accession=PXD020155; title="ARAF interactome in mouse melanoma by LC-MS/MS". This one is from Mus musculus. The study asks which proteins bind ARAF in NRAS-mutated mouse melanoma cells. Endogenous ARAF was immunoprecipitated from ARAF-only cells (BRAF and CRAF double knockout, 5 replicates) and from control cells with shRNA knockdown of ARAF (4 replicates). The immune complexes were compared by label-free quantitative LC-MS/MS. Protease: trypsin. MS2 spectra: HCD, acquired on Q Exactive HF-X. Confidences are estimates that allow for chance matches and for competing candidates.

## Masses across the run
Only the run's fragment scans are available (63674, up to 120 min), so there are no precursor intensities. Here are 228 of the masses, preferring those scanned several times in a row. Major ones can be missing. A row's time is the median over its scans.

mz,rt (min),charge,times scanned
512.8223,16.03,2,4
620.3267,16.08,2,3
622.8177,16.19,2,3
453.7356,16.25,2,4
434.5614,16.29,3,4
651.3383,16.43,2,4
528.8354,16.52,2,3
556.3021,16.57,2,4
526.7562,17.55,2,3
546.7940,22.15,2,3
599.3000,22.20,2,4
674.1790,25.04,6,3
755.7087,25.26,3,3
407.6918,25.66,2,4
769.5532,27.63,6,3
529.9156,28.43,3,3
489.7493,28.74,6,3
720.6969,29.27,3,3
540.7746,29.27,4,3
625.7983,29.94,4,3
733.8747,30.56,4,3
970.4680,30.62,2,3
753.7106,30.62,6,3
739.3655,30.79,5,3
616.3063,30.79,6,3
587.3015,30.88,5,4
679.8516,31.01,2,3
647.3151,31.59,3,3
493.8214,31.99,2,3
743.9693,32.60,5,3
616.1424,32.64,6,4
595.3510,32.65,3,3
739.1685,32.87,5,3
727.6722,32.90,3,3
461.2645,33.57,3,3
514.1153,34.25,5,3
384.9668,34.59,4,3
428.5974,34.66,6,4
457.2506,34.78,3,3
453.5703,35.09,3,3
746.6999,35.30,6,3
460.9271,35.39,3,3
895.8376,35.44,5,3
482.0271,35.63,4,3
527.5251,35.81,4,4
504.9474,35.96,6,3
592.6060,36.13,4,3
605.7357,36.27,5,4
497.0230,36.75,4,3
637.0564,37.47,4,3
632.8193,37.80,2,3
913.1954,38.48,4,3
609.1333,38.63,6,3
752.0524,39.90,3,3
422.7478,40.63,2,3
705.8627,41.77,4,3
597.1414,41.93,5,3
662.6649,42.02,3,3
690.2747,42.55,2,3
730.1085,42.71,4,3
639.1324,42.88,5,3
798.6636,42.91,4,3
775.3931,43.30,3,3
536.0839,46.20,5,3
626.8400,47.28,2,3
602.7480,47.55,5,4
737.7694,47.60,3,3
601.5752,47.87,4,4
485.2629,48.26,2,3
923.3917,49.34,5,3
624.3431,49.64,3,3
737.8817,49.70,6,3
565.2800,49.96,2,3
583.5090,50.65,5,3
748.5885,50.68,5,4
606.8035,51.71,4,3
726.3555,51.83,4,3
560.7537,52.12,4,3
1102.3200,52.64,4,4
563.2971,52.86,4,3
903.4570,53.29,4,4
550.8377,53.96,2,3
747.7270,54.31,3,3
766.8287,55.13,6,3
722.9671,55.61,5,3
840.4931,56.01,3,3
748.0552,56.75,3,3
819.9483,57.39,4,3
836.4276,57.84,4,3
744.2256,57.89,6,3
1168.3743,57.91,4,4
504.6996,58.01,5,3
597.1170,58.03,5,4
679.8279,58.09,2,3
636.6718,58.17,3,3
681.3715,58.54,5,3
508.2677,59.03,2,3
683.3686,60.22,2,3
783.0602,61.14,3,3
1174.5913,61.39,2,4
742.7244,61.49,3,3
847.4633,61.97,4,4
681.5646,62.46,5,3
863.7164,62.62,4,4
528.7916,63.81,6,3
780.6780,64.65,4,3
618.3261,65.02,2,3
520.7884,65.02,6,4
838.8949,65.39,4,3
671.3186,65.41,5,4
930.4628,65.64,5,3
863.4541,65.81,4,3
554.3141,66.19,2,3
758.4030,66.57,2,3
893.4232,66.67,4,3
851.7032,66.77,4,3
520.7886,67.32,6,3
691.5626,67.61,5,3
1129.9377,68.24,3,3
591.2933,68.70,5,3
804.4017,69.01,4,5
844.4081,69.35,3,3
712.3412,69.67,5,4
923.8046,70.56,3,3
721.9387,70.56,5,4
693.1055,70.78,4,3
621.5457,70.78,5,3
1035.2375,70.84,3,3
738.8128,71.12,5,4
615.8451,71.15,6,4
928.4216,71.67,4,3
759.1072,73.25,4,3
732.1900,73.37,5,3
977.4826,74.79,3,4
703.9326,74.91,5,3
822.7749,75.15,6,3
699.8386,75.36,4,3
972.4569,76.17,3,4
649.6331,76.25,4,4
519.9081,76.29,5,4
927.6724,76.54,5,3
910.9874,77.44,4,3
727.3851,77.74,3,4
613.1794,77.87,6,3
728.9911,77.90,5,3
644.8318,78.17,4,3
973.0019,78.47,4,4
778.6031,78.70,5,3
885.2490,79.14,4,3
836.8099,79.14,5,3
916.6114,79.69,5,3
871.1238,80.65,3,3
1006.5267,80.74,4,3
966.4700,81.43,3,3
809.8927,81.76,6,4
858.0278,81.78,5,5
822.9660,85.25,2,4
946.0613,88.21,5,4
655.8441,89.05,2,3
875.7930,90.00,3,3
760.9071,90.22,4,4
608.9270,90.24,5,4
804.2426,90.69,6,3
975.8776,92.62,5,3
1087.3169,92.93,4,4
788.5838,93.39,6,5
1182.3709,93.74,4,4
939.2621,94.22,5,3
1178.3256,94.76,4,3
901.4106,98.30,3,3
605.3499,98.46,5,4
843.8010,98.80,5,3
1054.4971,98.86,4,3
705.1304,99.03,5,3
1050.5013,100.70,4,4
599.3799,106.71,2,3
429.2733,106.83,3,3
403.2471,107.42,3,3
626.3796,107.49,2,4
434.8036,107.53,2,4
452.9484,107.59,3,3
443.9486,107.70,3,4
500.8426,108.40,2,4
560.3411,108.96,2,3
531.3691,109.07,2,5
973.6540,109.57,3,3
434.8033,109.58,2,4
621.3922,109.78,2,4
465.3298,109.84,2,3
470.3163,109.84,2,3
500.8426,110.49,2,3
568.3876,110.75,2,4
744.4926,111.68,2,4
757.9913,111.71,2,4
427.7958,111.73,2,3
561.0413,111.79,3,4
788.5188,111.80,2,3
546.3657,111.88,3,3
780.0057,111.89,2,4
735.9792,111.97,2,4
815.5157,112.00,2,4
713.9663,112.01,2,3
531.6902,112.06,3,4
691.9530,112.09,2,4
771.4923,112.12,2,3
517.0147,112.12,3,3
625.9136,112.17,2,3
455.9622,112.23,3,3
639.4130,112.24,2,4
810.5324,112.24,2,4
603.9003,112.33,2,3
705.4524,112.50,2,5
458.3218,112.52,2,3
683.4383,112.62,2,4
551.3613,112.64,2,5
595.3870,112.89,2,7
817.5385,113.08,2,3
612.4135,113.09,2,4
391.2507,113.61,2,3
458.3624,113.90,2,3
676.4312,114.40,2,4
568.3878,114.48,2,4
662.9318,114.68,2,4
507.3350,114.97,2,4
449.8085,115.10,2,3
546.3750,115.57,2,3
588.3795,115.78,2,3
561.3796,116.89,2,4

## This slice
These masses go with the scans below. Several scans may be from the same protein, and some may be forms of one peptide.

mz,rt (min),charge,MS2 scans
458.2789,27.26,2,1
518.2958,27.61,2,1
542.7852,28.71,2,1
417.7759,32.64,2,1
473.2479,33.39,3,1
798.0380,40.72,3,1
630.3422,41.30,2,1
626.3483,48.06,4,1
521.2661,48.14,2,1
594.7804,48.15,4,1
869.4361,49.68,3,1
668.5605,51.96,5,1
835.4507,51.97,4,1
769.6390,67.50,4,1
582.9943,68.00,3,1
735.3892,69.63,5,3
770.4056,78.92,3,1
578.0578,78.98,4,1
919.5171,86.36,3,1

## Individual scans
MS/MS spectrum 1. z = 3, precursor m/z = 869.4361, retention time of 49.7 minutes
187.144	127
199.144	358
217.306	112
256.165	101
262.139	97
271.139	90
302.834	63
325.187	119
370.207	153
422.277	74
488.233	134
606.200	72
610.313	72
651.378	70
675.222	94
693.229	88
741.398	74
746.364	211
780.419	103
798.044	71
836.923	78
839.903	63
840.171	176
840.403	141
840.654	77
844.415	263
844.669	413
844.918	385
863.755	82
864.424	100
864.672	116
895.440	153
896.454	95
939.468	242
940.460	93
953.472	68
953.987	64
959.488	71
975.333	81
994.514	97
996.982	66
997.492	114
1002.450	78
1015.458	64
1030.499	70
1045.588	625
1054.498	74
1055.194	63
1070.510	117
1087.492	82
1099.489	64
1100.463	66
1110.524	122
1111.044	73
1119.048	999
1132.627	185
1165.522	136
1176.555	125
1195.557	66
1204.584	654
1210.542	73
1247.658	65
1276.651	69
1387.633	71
Putative peptide: VVGNPFDSRTEQGPQVDETQFKK, 99%
From: Aldehyde dehydrogenase, mitochondrial (Aldh2, P47738)
Fragment annotation: 199.144 -> b(2) | 256.165 -> b(3) | 271.139 -> int. VGN | 325.187 -> int. PQV | 370.207 -> b(4) | 422.277 -> y(3) | 610.313 -> y(10)^2 | 651.378 -> y(5) | 780.419 -> y(6) | 863.755 -> p-NH3^3 | 895.440 -> y(7) | 939.468 -> y(16)^2 | 994.514 -> y(8) | 996.982 -> y(17)^2 | 997.492 -> y(17)^2 isotope | 1070.510 -> y(18)^2 | 1110.524 -> y(19)-NH3^2 | 1119.048 -> y(19)^2 | 1195.557 -> y(21)-H2O^2 | 1204.584 -> y(21)^2 | 1276.651 -> y(11) | 1387.633 -> b(13)

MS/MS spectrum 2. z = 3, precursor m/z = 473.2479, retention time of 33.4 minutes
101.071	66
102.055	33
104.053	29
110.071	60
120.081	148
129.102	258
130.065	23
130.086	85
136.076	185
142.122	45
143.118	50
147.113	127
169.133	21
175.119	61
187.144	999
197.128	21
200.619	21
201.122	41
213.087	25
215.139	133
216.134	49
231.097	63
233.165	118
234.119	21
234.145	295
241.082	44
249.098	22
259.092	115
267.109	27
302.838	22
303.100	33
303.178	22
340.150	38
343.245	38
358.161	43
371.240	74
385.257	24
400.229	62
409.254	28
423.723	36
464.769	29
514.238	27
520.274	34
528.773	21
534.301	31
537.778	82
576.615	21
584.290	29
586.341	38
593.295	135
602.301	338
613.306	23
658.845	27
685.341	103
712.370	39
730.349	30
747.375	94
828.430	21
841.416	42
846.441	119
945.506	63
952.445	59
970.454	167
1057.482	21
Putative peptide: TIEEVVGRANDSK, 99%
From: Aldehyde dehydrogenase, mitochondrial (Aldh2, P47738)
Fragment annotation: 102.055 -> immonium E | 129.102 -> y(1)-H2O | 130.086 -> y(1)-NH3 | 147.113 -> y(1) | 187.144 -> a(2) | 197.128 -> b(2)-H2O | 215.139 -> b(2) | 216.134 -> y(2)-H2O | 231.097 -> int. EE-CO | 234.145 -> y(2) | 241.082 -> int. EE-H2O | 259.092 -> int. EE | 340.150 -> int. EEV-H2O | 358.161 -> int. EEV | 423.723 -> y(8)^2 | 528.773 -> y(10)-H2O^2 | 537.778 -> y(10)^2 | 584.290 -> b(11)-NH3^2 | 593.295 -> y(11)-H2O^2 | 602.301 -> y(11)^2 | 658.845 -> y(12)^2 | 730.349 -> y(7)-NH3 | 747.375 -> y(7) | 828.430 -> y(8)-H2O | 846.441 -> y(8) | 945.506 -> y(9)

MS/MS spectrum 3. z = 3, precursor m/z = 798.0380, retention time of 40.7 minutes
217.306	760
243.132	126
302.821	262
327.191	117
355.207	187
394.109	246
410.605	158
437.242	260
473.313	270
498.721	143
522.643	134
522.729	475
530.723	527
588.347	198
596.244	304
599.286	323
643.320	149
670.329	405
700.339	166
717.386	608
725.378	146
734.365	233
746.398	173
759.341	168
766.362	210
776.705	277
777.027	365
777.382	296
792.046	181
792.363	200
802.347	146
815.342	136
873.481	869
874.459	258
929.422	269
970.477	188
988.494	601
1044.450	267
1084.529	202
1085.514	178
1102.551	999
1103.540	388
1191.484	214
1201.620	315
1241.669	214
Putative peptide: NQREAAQMDM(+15.99)VNDGVEDLRGK, 98%
From: Glutathione S-transferase P 1 (Gstp1, P19157)
Fragment annotation: 394.109 -> int. MDM(+15.99) | 437.242 -> y(8)^2 | 473.313 -> y(4) | 522.729 -> b(9)^2 | 588.347 -> y(5) | 596.244 -> b(10)^2 | 599.286 -> b(5) | 670.329 -> b(6) | 717.386 -> y(6) | 776.705 -> p-CH4SO^3 | 792.363 -> p-NH3^3 | 873.481 -> y(8) | 929.422 -> b(8) | 970.477 -> y(9)-H2O | 988.494 -> y(9) | 1044.450 -> b(9) | 1084.529 -> y(10)-H2O | 1085.514 -> y(10)-NH3 | 1102.551 -> y(10) | 1191.484 -> b(10) | 1201.620 -> y(11)

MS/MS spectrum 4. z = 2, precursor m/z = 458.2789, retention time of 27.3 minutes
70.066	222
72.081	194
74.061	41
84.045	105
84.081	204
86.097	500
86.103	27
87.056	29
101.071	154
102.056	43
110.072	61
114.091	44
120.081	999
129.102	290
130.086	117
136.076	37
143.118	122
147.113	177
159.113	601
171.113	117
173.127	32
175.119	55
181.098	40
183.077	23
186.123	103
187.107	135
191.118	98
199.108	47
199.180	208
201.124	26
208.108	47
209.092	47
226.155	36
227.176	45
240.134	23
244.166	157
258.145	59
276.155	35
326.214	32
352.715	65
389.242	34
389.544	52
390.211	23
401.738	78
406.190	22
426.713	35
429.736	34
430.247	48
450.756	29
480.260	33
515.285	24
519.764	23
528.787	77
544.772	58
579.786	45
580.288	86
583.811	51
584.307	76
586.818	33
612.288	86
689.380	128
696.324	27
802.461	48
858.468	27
Putative peptide: ILGKDLEK, 98%
From: Eukaryotic translation initiation factor 5B (Eif5b, Q05D44)
Fragment annotation: 84.045 -> immonium E-H2O | 84.081 -> immonium K-NH3 | 86.097 -> immonium L/I | 102.056 -> immonium E | 129.102 -> y(1)-H2O | 130.086 -> y(1)-NH3 | 147.113 -> y(1) | 199.180 -> a(2) | 227.176 -> b(2) | 258.145 -> y(2)-H2O | 276.155 -> y(2) | 389.242 -> y(3) | 401.738 -> y(7)^2 | 689.380 -> y(6) | 802.461 -> y(7)

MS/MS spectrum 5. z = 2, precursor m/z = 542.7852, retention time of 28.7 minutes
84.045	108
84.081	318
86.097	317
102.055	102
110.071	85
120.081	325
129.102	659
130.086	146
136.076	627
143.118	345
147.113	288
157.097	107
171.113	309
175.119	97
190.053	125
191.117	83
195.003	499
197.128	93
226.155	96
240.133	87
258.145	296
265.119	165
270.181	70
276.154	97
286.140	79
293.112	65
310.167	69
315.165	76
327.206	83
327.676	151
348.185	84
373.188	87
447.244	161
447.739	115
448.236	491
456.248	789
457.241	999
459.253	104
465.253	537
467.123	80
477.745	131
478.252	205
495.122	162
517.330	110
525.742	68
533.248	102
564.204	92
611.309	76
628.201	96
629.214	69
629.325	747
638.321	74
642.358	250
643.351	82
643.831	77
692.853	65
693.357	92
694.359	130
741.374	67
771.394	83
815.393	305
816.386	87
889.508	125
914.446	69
Putative peptide: unknown

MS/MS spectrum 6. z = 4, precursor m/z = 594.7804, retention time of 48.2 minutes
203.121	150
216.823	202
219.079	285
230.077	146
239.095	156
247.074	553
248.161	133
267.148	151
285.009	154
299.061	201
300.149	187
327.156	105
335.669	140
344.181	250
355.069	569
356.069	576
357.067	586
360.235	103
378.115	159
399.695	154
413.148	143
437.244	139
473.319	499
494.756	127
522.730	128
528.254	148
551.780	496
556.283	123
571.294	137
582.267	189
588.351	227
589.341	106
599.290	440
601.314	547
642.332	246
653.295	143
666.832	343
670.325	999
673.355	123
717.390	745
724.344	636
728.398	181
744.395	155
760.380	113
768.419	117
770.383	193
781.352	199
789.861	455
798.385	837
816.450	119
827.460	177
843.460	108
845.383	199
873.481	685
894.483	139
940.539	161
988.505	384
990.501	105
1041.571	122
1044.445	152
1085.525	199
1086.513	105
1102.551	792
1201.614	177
Relative to scan 3, this peptide measures about 16.00 Da lighter. The peaks in common include scan 3's y(4), y(5), y(6), y(8), y(8)^2, y(9), y(10) and y(11).
Putative peptide: NQREAAQMDMVNDGVEDLRGK, 99%
From: Glutathione S-transferase P 1 (Gstp1, P19157)
Fragment annotation: 219.079 -> int. MD-CO | 230.077 -> int. ND | 247.074 -> int. MD | 300.149 -> b(5)^2 | 327.156 -> b(6)-NH3^2 | 335.669 -> b(6)^2 | 360.235 -> y(3) | 378.115 -> int. MDM | 399.695 -> b(7)^2 | 437.244 -> y(8)^2 | 473.319 -> y(4) | 494.756 -> y(9)^2 | 522.730 -> b(9)^2 | 528.254 -> b(4) | 551.780 -> y(10)^2 | 571.294 -> a(5) | 582.267 -> b(5)-NH3 | 588.351 -> y(5) | 599.290 -> b(5) | 601.314 -> y(11)^2 | 642.332 -> a(6) | 653.295 -> b(6)-NH3 | 666.832 -> y(12)^2 | 670.325 -> b(6) | 717.390 -> y(6) | 724.344 -> y(13)^2 | 781.352 -> b(7)-NH3 | 789.861 -> y(14)^2 | 798.385 -> b(7) | 816.450 -> y(7) | 845.383 -> y(15)-NH3^2 | 873.481 -> y(8) | 988.505 -> y(9) | 1044.445 -> b(9) | 1085.525 -> y(10)-NH3 | 1102.551 -> y(10) | 1201.614 -> y(11)

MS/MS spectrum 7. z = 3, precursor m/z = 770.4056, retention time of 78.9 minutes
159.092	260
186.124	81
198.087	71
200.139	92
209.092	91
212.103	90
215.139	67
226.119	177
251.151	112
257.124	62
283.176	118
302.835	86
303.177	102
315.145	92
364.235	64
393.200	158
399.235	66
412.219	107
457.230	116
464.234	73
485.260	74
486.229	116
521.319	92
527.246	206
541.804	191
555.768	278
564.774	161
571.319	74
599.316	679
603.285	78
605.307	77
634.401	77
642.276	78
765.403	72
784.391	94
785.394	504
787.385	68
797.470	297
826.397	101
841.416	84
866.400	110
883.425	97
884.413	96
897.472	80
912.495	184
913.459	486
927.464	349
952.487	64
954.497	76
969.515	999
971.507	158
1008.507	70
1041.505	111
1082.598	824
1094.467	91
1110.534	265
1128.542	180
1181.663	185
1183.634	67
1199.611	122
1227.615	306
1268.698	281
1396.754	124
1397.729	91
Putative peptide: RAEEIWQQSVIGDYLARFK, 99%
From: Nucleolar transcription factor 1 (Ubtf, P25976)
Fragment annotation: 159.092 -> immonium W | 257.124 -> int. QQ | 315.145 -> int. WQ | 393.200 -> b(6)^2 | 399.235 -> y(6)^2 | 457.230 -> b(7)^2 | 485.260 -> y(8)^2 | 486.229 -> b(4) | 521.319 -> y(4) | 541.804 -> y(9)^2 | 555.768 -> b(9)-H2O^2 | 564.774 -> b(9)^2 | 571.319 -> a(5) | 599.316 -> b(5) | 605.307 -> b(10)-H2O^2 | 634.401 -> y(5) | 785.394 -> b(6) | 797.470 -> y(6) | 912.495 -> y(7) | 913.459 -> b(7) | 952.487 -> y(8)-NH3 | 969.515 -> y(8) | 1008.507 -> b(17)^2 | 1041.505 -> b(8) | 1082.598 -> y(9) | 1110.534 -> b(9)-H2O | 1128.542 -> b(9) | 1181.663 -> y(10) | 1199.611 -> a(10) | 1227.615 -> b(10) | 1268.698 -> y(11) | 1396.754 -> y(12) | 1397.729 -> b(12)

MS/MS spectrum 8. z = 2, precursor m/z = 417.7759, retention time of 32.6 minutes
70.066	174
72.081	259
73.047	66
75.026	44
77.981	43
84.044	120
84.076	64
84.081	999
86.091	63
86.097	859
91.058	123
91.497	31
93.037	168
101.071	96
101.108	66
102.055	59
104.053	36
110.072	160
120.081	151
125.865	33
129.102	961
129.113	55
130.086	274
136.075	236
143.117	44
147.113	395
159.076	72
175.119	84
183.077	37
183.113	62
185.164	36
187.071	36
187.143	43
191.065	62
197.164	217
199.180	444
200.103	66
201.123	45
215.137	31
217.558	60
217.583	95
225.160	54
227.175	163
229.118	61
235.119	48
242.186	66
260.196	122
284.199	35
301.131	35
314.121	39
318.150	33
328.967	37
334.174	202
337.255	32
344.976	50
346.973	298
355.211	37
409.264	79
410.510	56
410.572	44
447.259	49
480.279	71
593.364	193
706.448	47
Putative peptide: KILGYIK, 80% / none of these, 20%
From: Aldehyde dehydrogenase, mitochondrial (Aldh2, P47738) (or a close relative), if the peptide is right
Fragment annotation: 84.081 -> immonium K-NH3 | 86.097 -> immonium L/I | 101.108 -> a(1) | 129.102 -> y(1)-H2O | 130.086 -> y(1)-NH3 | 136.075 -> immonium Y | 147.113 -> y(1) | 225.160 -> b(2)-NH3 | 242.186 -> b(2) | 260.196 -> y(2) | 284.199 -> int. ILG | 334.174 -> int. LGY | 409.264 -> p-NH3^2 | 447.259 -> int. ILGY | 480.279 -> y(4) | 593.364 -> y(5) | 706.448 -> y(6)

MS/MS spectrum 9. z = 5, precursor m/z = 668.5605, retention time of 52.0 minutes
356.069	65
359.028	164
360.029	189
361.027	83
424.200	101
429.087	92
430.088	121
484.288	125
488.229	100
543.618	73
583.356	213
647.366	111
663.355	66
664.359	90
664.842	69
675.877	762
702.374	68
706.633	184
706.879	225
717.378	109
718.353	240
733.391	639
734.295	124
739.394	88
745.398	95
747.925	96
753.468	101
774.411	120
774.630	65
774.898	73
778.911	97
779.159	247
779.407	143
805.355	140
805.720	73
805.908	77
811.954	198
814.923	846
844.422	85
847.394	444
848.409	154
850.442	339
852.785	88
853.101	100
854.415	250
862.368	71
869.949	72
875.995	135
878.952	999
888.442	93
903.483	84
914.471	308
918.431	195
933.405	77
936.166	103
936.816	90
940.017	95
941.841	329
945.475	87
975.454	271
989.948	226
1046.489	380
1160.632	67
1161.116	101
Putative peptide: LIGTMPGIHVSPEQQQQQLHSLREQVRTK, 90%
From: Mediator of RNA polymerase II transcription subunit 9 (Med9, Q8VCS6)
Fragment annotation: 747.925 -> y(12)^2 | 811.954 -> y(13)^2 | 850.442 -> b(16)-NH3^2 | 852.785 -> y(21)^3 | 875.995 -> y(14)^2 | 903.483 -> b(24)^3 | 914.471 -> b(17)-NH3^2 | 940.017 -> y(15)^2 | 941.841 -> y(24)^3 | 1160.632 -> y(19)^2
Another precursor seems to contribute: IFRDGEEAGAYDGPRTADGIVSHLK, charge 4, m/z 669.34; its peaks: 484.288 -> y(4) | 583.356 -> y(5) | 718.353 -> b(6) | 753.468 -> y(7) | 847.394 -> b(7) | 918.431 -> b(8) | 975.454 -> b(9) | 1046.489 -> b(10)

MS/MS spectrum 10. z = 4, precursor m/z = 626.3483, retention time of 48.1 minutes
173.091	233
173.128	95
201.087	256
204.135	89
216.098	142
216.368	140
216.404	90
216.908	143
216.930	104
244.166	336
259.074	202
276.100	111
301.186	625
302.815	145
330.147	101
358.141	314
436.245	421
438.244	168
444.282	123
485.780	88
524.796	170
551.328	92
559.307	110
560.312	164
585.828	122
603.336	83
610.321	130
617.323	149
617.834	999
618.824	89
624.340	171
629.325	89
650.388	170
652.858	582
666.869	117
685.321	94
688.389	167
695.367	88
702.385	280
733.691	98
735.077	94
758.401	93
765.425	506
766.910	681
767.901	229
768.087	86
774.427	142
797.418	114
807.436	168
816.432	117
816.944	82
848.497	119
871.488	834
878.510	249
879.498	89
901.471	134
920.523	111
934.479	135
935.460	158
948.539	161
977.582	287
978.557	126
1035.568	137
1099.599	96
Putative peptide: AEVTLRHLQAQGVEVPSKDSLPK, 99%
From: Eukaryotic translation initiation factor 5B (Eif5b, Q05D44)
Fragment annotation: 173.091 -> a(2) | 201.087 -> b(2) | 244.166 -> y(2) | 436.245 -> y(8)^2 | 444.282 -> y(4) | 485.780 -> y(9)^2 | 524.796 -> b(9)^2 | 559.307 -> y(5) | 560.312 -> b(10)^2 | 624.340 -> b(11)^2 | 652.858 -> b(12)^2 | 702.385 -> b(13)^2 | 735.077 -> y(20)^3 | 758.401 -> b(14)-NH3^2 | 766.910 -> b(14)^2 | 768.087 -> y(21)^3 | 774.427 -> y(7) | 807.436 -> b(7) | 816.432 -> b(15)^2 | 871.488 -> y(8) | 920.523 -> b(8) | 1099.599 -> y(10)
Another precursor seems to contribute: QM(+15.99)VIDVLHPGK, charge 2, m/z 626.84; its peaks: 204.135 -> y(2) | 276.100 -> b(2) | 301.186 -> y(3) | 438.244 -> y(4) | 551.328 -> y(5) | 765.425 -> y(7) | 878.510 -> y(8)

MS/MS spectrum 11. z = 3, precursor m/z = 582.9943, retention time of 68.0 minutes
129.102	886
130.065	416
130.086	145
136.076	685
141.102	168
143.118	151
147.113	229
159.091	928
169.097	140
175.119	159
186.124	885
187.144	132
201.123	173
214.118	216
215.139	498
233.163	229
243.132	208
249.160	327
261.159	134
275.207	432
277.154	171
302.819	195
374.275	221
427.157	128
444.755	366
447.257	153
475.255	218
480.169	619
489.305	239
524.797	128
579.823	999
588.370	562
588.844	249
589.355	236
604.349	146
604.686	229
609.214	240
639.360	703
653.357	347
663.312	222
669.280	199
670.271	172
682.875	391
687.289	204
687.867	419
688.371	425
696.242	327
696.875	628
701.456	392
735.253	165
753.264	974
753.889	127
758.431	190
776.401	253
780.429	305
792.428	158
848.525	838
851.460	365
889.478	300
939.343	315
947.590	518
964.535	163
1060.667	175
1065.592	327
Putative peptide: NVQGLGITIAGYIGDKK, 99%
From: Multiple PDZ domain protein (Mpdz, Q8VBX6)
Fragment annotation: 129.102 -> y(1)-H2O | 130.086 -> y(1)-NH3 | 136.076 -> immonium Y | 147.113 -> y(1) | 186.124 -> a(2) | 214.118 -> b(2) | 275.207 -> y(2) | 447.257 -> y(4) | 758.431 -> y(15)-H2O^2 | 780.429 -> y(7) | 792.428 -> b(16)-NH3^2 | 851.460 -> y(8) | 964.535 -> y(9) | 1065.592 -> y(10)

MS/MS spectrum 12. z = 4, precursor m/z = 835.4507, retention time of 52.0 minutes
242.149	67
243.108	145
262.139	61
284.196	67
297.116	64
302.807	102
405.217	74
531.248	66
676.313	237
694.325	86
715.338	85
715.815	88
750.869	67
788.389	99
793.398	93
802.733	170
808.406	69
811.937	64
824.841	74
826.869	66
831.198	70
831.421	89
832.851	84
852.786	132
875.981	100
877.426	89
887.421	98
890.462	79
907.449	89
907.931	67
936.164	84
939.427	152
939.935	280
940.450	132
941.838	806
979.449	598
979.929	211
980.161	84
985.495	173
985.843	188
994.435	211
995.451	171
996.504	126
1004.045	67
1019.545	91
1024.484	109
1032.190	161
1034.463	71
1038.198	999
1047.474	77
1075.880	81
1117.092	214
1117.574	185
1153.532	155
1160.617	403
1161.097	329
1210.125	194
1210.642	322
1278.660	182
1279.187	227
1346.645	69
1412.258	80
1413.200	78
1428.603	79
The same neutral mass as scan 9, at another charge and at about the same time. The peaks in common include scan 9's y(14)^2, y(19)^2, y(21)^3 and y(24)^3.
Putative peptide: LIGTMPGIHVSPEQQQQQLHSLREQVRTK, 90%
From: Mediator of RNA polymerase II transcription subunit 9 (Med9, Q8VCS6)
Fragment annotation: 284.196 -> b(3) | 808.406 -> b(22)^3 | 831.198 -> p-NH3^4 | 852.786 -> y(21)^3 | 875.981 -> y(14)^2 | 890.462 -> y(22)^3 | 941.838 -> y(24)^3 | 1004.045 -> y(16)^2 | 1038.198 -> y(27)^3 | 1117.092 -> y(18)^2 | 1160.617 -> y(19)^2 | 1210.125 -> y(20)^2 | 1278.660 -> y(21)^2 | 1412.258 -> y(24)^2

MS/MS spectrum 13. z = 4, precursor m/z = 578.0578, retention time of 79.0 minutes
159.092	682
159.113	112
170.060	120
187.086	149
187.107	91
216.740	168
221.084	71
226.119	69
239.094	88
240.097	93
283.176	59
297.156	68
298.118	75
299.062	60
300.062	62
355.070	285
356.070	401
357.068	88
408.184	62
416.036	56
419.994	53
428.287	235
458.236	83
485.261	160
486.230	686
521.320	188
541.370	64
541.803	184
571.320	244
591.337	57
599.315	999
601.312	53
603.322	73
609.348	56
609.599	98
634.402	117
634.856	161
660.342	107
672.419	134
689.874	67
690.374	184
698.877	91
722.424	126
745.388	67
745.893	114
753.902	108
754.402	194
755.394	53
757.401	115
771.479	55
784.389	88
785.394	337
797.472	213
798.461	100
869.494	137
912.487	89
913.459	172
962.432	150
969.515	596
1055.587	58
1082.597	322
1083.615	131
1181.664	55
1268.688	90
The same neutral mass as scan 7, at another charge and at about the same time. Recurring here: that scan's y(6), y(7), y(8), y(8)^2, y(9), y(9)^2, y(10) and y(11).
Putative peptide: RAEEIWQQSVIGDYLARFK, 99%
From: Nucleolar transcription factor 1 (Ubtf, P25976)
Fragment annotation: 159.092 -> immonium W | 159.113 -> int. SV-CO | 187.107 -> int. SV | 458.236 -> a(4) | 485.261 -> y(8)^2 | 486.230 -> b(4) | 521.320 -> y(4) | 541.803 -> y(9)^2 | 571.320 -> a(5) | 591.337 -> y(10)^2 | 599.315 -> b(5) | 634.402 -> y(5) | 634.856 -> y(11)^2 | 689.874 -> y(12)-H2O^2 | 690.374 -> y(12)-NH3^2 | 698.877 -> y(12)^2 | 753.902 -> y(13)-H2O^2 | 754.402 -> y(13)-NH3^2 | 757.401 -> a(6) | 785.394 -> b(6) | 797.472 -> y(6) | 912.487 -> y(7) | 913.459 -> b(7) | 969.515 -> y(8) | 1082.597 -> y(9) | 1181.664 -> y(10) | 1268.688 -> y(11)

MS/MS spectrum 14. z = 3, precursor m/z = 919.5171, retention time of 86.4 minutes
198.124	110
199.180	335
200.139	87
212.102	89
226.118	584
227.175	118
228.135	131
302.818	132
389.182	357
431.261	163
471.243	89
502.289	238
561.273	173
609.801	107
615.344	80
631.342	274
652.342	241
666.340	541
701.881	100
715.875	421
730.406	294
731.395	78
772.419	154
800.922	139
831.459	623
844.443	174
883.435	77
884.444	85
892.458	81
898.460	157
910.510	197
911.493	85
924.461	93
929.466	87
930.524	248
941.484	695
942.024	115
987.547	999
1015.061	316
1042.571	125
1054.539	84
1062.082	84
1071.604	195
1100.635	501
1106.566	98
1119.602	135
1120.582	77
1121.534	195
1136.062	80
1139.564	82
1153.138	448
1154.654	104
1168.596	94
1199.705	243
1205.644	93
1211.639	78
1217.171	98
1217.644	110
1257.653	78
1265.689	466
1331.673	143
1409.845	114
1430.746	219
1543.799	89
Putative peptide: ILPQYIFNSRDPIVIGVTVEAGQVK, 99%
From: Eukaryotic translation initiation factor 5B (Eif5b, Q05D44)
Fragment annotation: 198.124 -> int. PQ-CO | 199.180 -> a(2) | 200.139 -> int. QV-CO | 226.118 -> int. PQ | 227.175 -> b(2) | 228.135 -> int. QV | 389.182 -> int. PQY | 431.261 -> y(4) | 615.344 -> b(5) | 631.342 -> y(6) | 730.406 -> y(7) | 831.459 -> y(8) | 930.524 -> y(9) | 987.547 -> y(10) | 1015.061 -> y(19)^2 | 1071.604 -> y(20)^2 | 1100.635 -> y(11) | 1119.602 -> b(20)-NH3^2 | 1153.138 -> y(21)^2 | 1154.654 -> b(21)-H2O^2 | 1199.705 -> y(12) | 1217.171 -> y(22)^2 | 1265.689 -> y(23)^2 | 1409.845 -> y(14)

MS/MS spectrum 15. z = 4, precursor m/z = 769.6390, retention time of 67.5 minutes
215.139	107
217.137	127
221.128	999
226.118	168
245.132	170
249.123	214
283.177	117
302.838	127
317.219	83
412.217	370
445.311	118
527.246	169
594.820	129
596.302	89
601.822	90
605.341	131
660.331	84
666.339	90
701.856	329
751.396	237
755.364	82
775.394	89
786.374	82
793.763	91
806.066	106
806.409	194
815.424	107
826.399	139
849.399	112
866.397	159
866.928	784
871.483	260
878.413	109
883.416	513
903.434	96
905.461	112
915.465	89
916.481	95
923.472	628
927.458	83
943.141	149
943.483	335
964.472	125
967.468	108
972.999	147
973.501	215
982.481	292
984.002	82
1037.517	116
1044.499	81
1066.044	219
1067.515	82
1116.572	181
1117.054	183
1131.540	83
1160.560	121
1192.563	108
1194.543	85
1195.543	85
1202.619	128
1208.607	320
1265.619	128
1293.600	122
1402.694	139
Putative peptide: TFPTVNPSTGEVICQVAEGNKEDVDKAVK, 99%
From: Aldehyde dehydrogenase, mitochondrial (Aldh2, P47738)
Fragment annotation: 221.128 -> a(2) | 249.123 -> b(2) | 317.219 -> y(3) | 412.217 -> int. PTVN | 445.311 -> y(4) | 596.302 -> int. PTVNPS | 601.822 -> y(11)^2 | 660.331 -> b(6) | 666.339 -> y(12)^2 | 701.856 -> y(13)^2 | 751.396 -> y(14)^2 | 806.066 -> y(23)^3 | 806.409 -> y(15)-H2O^2 | 815.424 -> y(15)^2 | 826.399 -> b(8)-H2O | 866.928 -> y(16)^2 | 923.472 -> y(17)^2 | 927.458 -> b(9)-H2O | 943.141 -> y(27)^3 | 943.483 -> y(27)^3 isotope | 972.999 -> y(18)^2 | 973.501 -> y(18)^2 isotope | 1037.517 -> y(19)^2 | 1066.044 -> y(20)^2 | 1116.572 -> y(21)^2 | 1131.540 -> b(11) | 1202.619 -> y(11) | 1208.607 -> y(23)^2 | 1265.619 -> y(24)^2 | 1402.694 -> y(13)

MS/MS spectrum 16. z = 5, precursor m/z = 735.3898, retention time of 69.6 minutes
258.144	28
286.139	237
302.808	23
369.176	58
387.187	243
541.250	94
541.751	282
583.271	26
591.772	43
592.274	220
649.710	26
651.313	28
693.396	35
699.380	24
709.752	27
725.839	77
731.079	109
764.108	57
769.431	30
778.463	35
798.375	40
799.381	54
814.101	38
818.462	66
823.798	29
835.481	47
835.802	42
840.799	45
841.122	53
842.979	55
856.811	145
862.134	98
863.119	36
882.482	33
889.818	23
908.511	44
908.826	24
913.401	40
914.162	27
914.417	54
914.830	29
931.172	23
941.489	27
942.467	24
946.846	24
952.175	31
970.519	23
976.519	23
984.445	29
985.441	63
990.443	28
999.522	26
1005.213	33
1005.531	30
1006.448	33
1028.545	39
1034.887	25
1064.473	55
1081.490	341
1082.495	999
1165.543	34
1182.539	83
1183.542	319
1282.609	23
Putative peptide: unidentified

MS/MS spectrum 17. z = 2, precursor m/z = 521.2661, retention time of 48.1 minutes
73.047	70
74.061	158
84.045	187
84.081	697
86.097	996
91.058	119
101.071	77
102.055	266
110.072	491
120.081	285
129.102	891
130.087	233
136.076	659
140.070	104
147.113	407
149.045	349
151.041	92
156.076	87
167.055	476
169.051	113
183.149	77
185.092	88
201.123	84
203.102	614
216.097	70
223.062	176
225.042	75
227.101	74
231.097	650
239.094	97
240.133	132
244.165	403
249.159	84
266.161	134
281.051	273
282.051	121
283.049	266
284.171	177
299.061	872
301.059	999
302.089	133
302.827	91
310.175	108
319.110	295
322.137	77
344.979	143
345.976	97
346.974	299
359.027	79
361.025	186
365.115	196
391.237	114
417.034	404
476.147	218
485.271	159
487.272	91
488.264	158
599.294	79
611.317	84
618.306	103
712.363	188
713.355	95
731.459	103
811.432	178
Putative peptide: TEVTGYFPK, 99%
From: Lysosomal alpha-glucosidase (Gaa, P70699)
Fragment annotation: 74.061 -> a(1) | 84.045 -> immonium E-H2O | 84.081 -> immonium K-NH3 | 102.055 -> immonium E | 120.081 -> immonium F | 129.102 -> y(1)-H2O | 130.087 -> y(1)-NH3 | 136.076 -> immonium Y | 147.113 -> y(1) | 203.102 -> a(2) | 231.097 -> b(2) | 244.165 -> y(2) | 322.137 -> int. TGY | 391.237 -> y(3) | 611.317 -> y(5) | 712.363 -> y(6) | 811.432 -> y(7)

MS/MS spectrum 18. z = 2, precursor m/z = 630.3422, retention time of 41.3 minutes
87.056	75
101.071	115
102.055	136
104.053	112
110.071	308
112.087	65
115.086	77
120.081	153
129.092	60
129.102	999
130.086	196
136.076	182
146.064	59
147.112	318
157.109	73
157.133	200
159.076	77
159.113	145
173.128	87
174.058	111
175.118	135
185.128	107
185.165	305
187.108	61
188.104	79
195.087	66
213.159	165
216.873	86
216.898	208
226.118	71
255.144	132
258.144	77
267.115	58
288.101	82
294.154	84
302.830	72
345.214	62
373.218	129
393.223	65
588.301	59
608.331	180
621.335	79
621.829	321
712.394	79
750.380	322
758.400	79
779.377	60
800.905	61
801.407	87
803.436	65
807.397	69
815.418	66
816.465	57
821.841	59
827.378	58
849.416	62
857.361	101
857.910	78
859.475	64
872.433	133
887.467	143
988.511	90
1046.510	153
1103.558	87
Putative peptide: RYEVPLETPR, 75% / none of these, 25%
From: Lysosomal alpha-glucosidase (Gaa, P70699), if the peptide is right
Fragment annotation: 102.055 -> immonium E | 112.087 -> immonium R-NH3 | 136.076 -> immonium Y | 157.109 -> y(1)-H2O | 175.118 -> y(1) | 255.144 -> y(2)-NH3 | 373.218 -> y(3) | 621.335 -> p-H2O^2 | 621.829 -> p-NH3^2 | 712.394 -> y(6) | 887.467 -> b(7) | 988.511 -> b(8) | 1103.558 -> y(9)

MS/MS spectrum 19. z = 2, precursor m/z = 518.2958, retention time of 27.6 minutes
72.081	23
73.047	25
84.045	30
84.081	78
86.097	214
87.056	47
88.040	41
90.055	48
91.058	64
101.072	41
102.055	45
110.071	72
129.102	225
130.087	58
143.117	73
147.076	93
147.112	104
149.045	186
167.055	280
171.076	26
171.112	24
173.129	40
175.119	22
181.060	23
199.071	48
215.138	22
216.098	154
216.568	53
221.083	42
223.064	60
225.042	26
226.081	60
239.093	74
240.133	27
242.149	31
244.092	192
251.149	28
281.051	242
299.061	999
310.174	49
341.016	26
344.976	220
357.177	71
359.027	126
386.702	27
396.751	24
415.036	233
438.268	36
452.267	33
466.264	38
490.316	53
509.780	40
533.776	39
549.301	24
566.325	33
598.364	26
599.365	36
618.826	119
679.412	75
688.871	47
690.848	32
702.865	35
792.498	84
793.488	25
Putative peptide: NELLQKYK, 99%
From: Mediator of RNA polymerase II transcription subunit 9 (Med9, Q8VCS6)
Fragment annotation: 84.045 -> immonium E-H2O | 84.081 -> immonium K-NH3 | 86.097 -> immonium L/I | 87.056 -> a(1) | 101.072 -> immonium Q | 102.055 -> immonium E | 129.102 -> y(1)-H2O | 130.087 -> y(1)-NH3 | 147.112 -> y(1) | 216.098 -> a(2) | 226.081 -> b(2)-H2O | 244.092 -> b(2) | 310.174 -> y(2) | 357.177 -> b(3) | 396.751 -> y(6)^2 | 438.268 -> y(3) | 452.267 -> y(7)-H2O^2 | 509.780 -> p-NH3^2 | 549.301 -> y(4)-NH3 | 566.325 -> y(4) | 679.412 -> y(5) | 792.498 -> y(6)

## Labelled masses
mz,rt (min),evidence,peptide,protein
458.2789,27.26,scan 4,ILGKDLEK,Eif5b
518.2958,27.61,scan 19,NELLQKYK,Med9
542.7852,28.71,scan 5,not assigned,-
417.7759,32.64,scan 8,KILGYIK (uncertain),"Aldh2 (or a close relative), if the peptide is right"
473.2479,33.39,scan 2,TIEEVVGRANDSK,Aldh2
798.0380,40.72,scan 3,NQREAAQMDM(+15.99)VNDGVEDLRGK,Gstp1
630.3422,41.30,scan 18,RYEVPLETPR (uncertain),"Gaa, if the peptide is right"
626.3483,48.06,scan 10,AEVTLRHLQAQGVEVPSKDSLPK,Eif5b
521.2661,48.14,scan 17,TEVTGYFPK,Gaa
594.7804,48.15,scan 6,NQREAAQMDMVNDGVEDLRGK,Gstp1
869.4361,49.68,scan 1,VVGNPFDSRTEQGPQVDETQFKK,Aldh2
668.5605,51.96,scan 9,LIGTMPGIHVSPEQQQQQLHSLREQVRTK,Med9
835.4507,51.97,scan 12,LIGTMPGIHVSPEQQQQQLHSLREQVRTK,Med9
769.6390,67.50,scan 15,TFPTVNPSTGEVICQVAEGNKEDVDKAVK,Aldh2
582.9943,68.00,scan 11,NVQGLGITIAGYIGDKK,Mpdz
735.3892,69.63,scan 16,not assigned,-
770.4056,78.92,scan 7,RAEEIWQQSVIGDYLARFK,Ubtf
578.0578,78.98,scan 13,RAEEIWQQSVIGDYLARFK,Ubtf
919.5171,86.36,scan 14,ILPQYIFNSRDPIVIGVTVEAGQVK,Eif5b

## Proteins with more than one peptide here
- Scans 1, 2 and 15: 3 peptides of Aldehyde dehydrogenase, mitochondrial (Aldh2, P47738). These scans cover residues 55-83, 349-371 and 431-443 of its 519 residues. Scan 8 may belong here too.
- Scans 4, 10 and 14: 3 peptides of Eukaryotic translation initiation factor 5B (Eif5b, Q05D44). These scans cover residues 418-440, 929-936 and 1092-1116 of its 1216 residues.
- Scans 9, 12 and 19: 2 peptides of Mediator of RNA polymerase II transcription subunit 9 (Med9, Q8VCS6). These scans cover residues 96-132 of its 142 residues.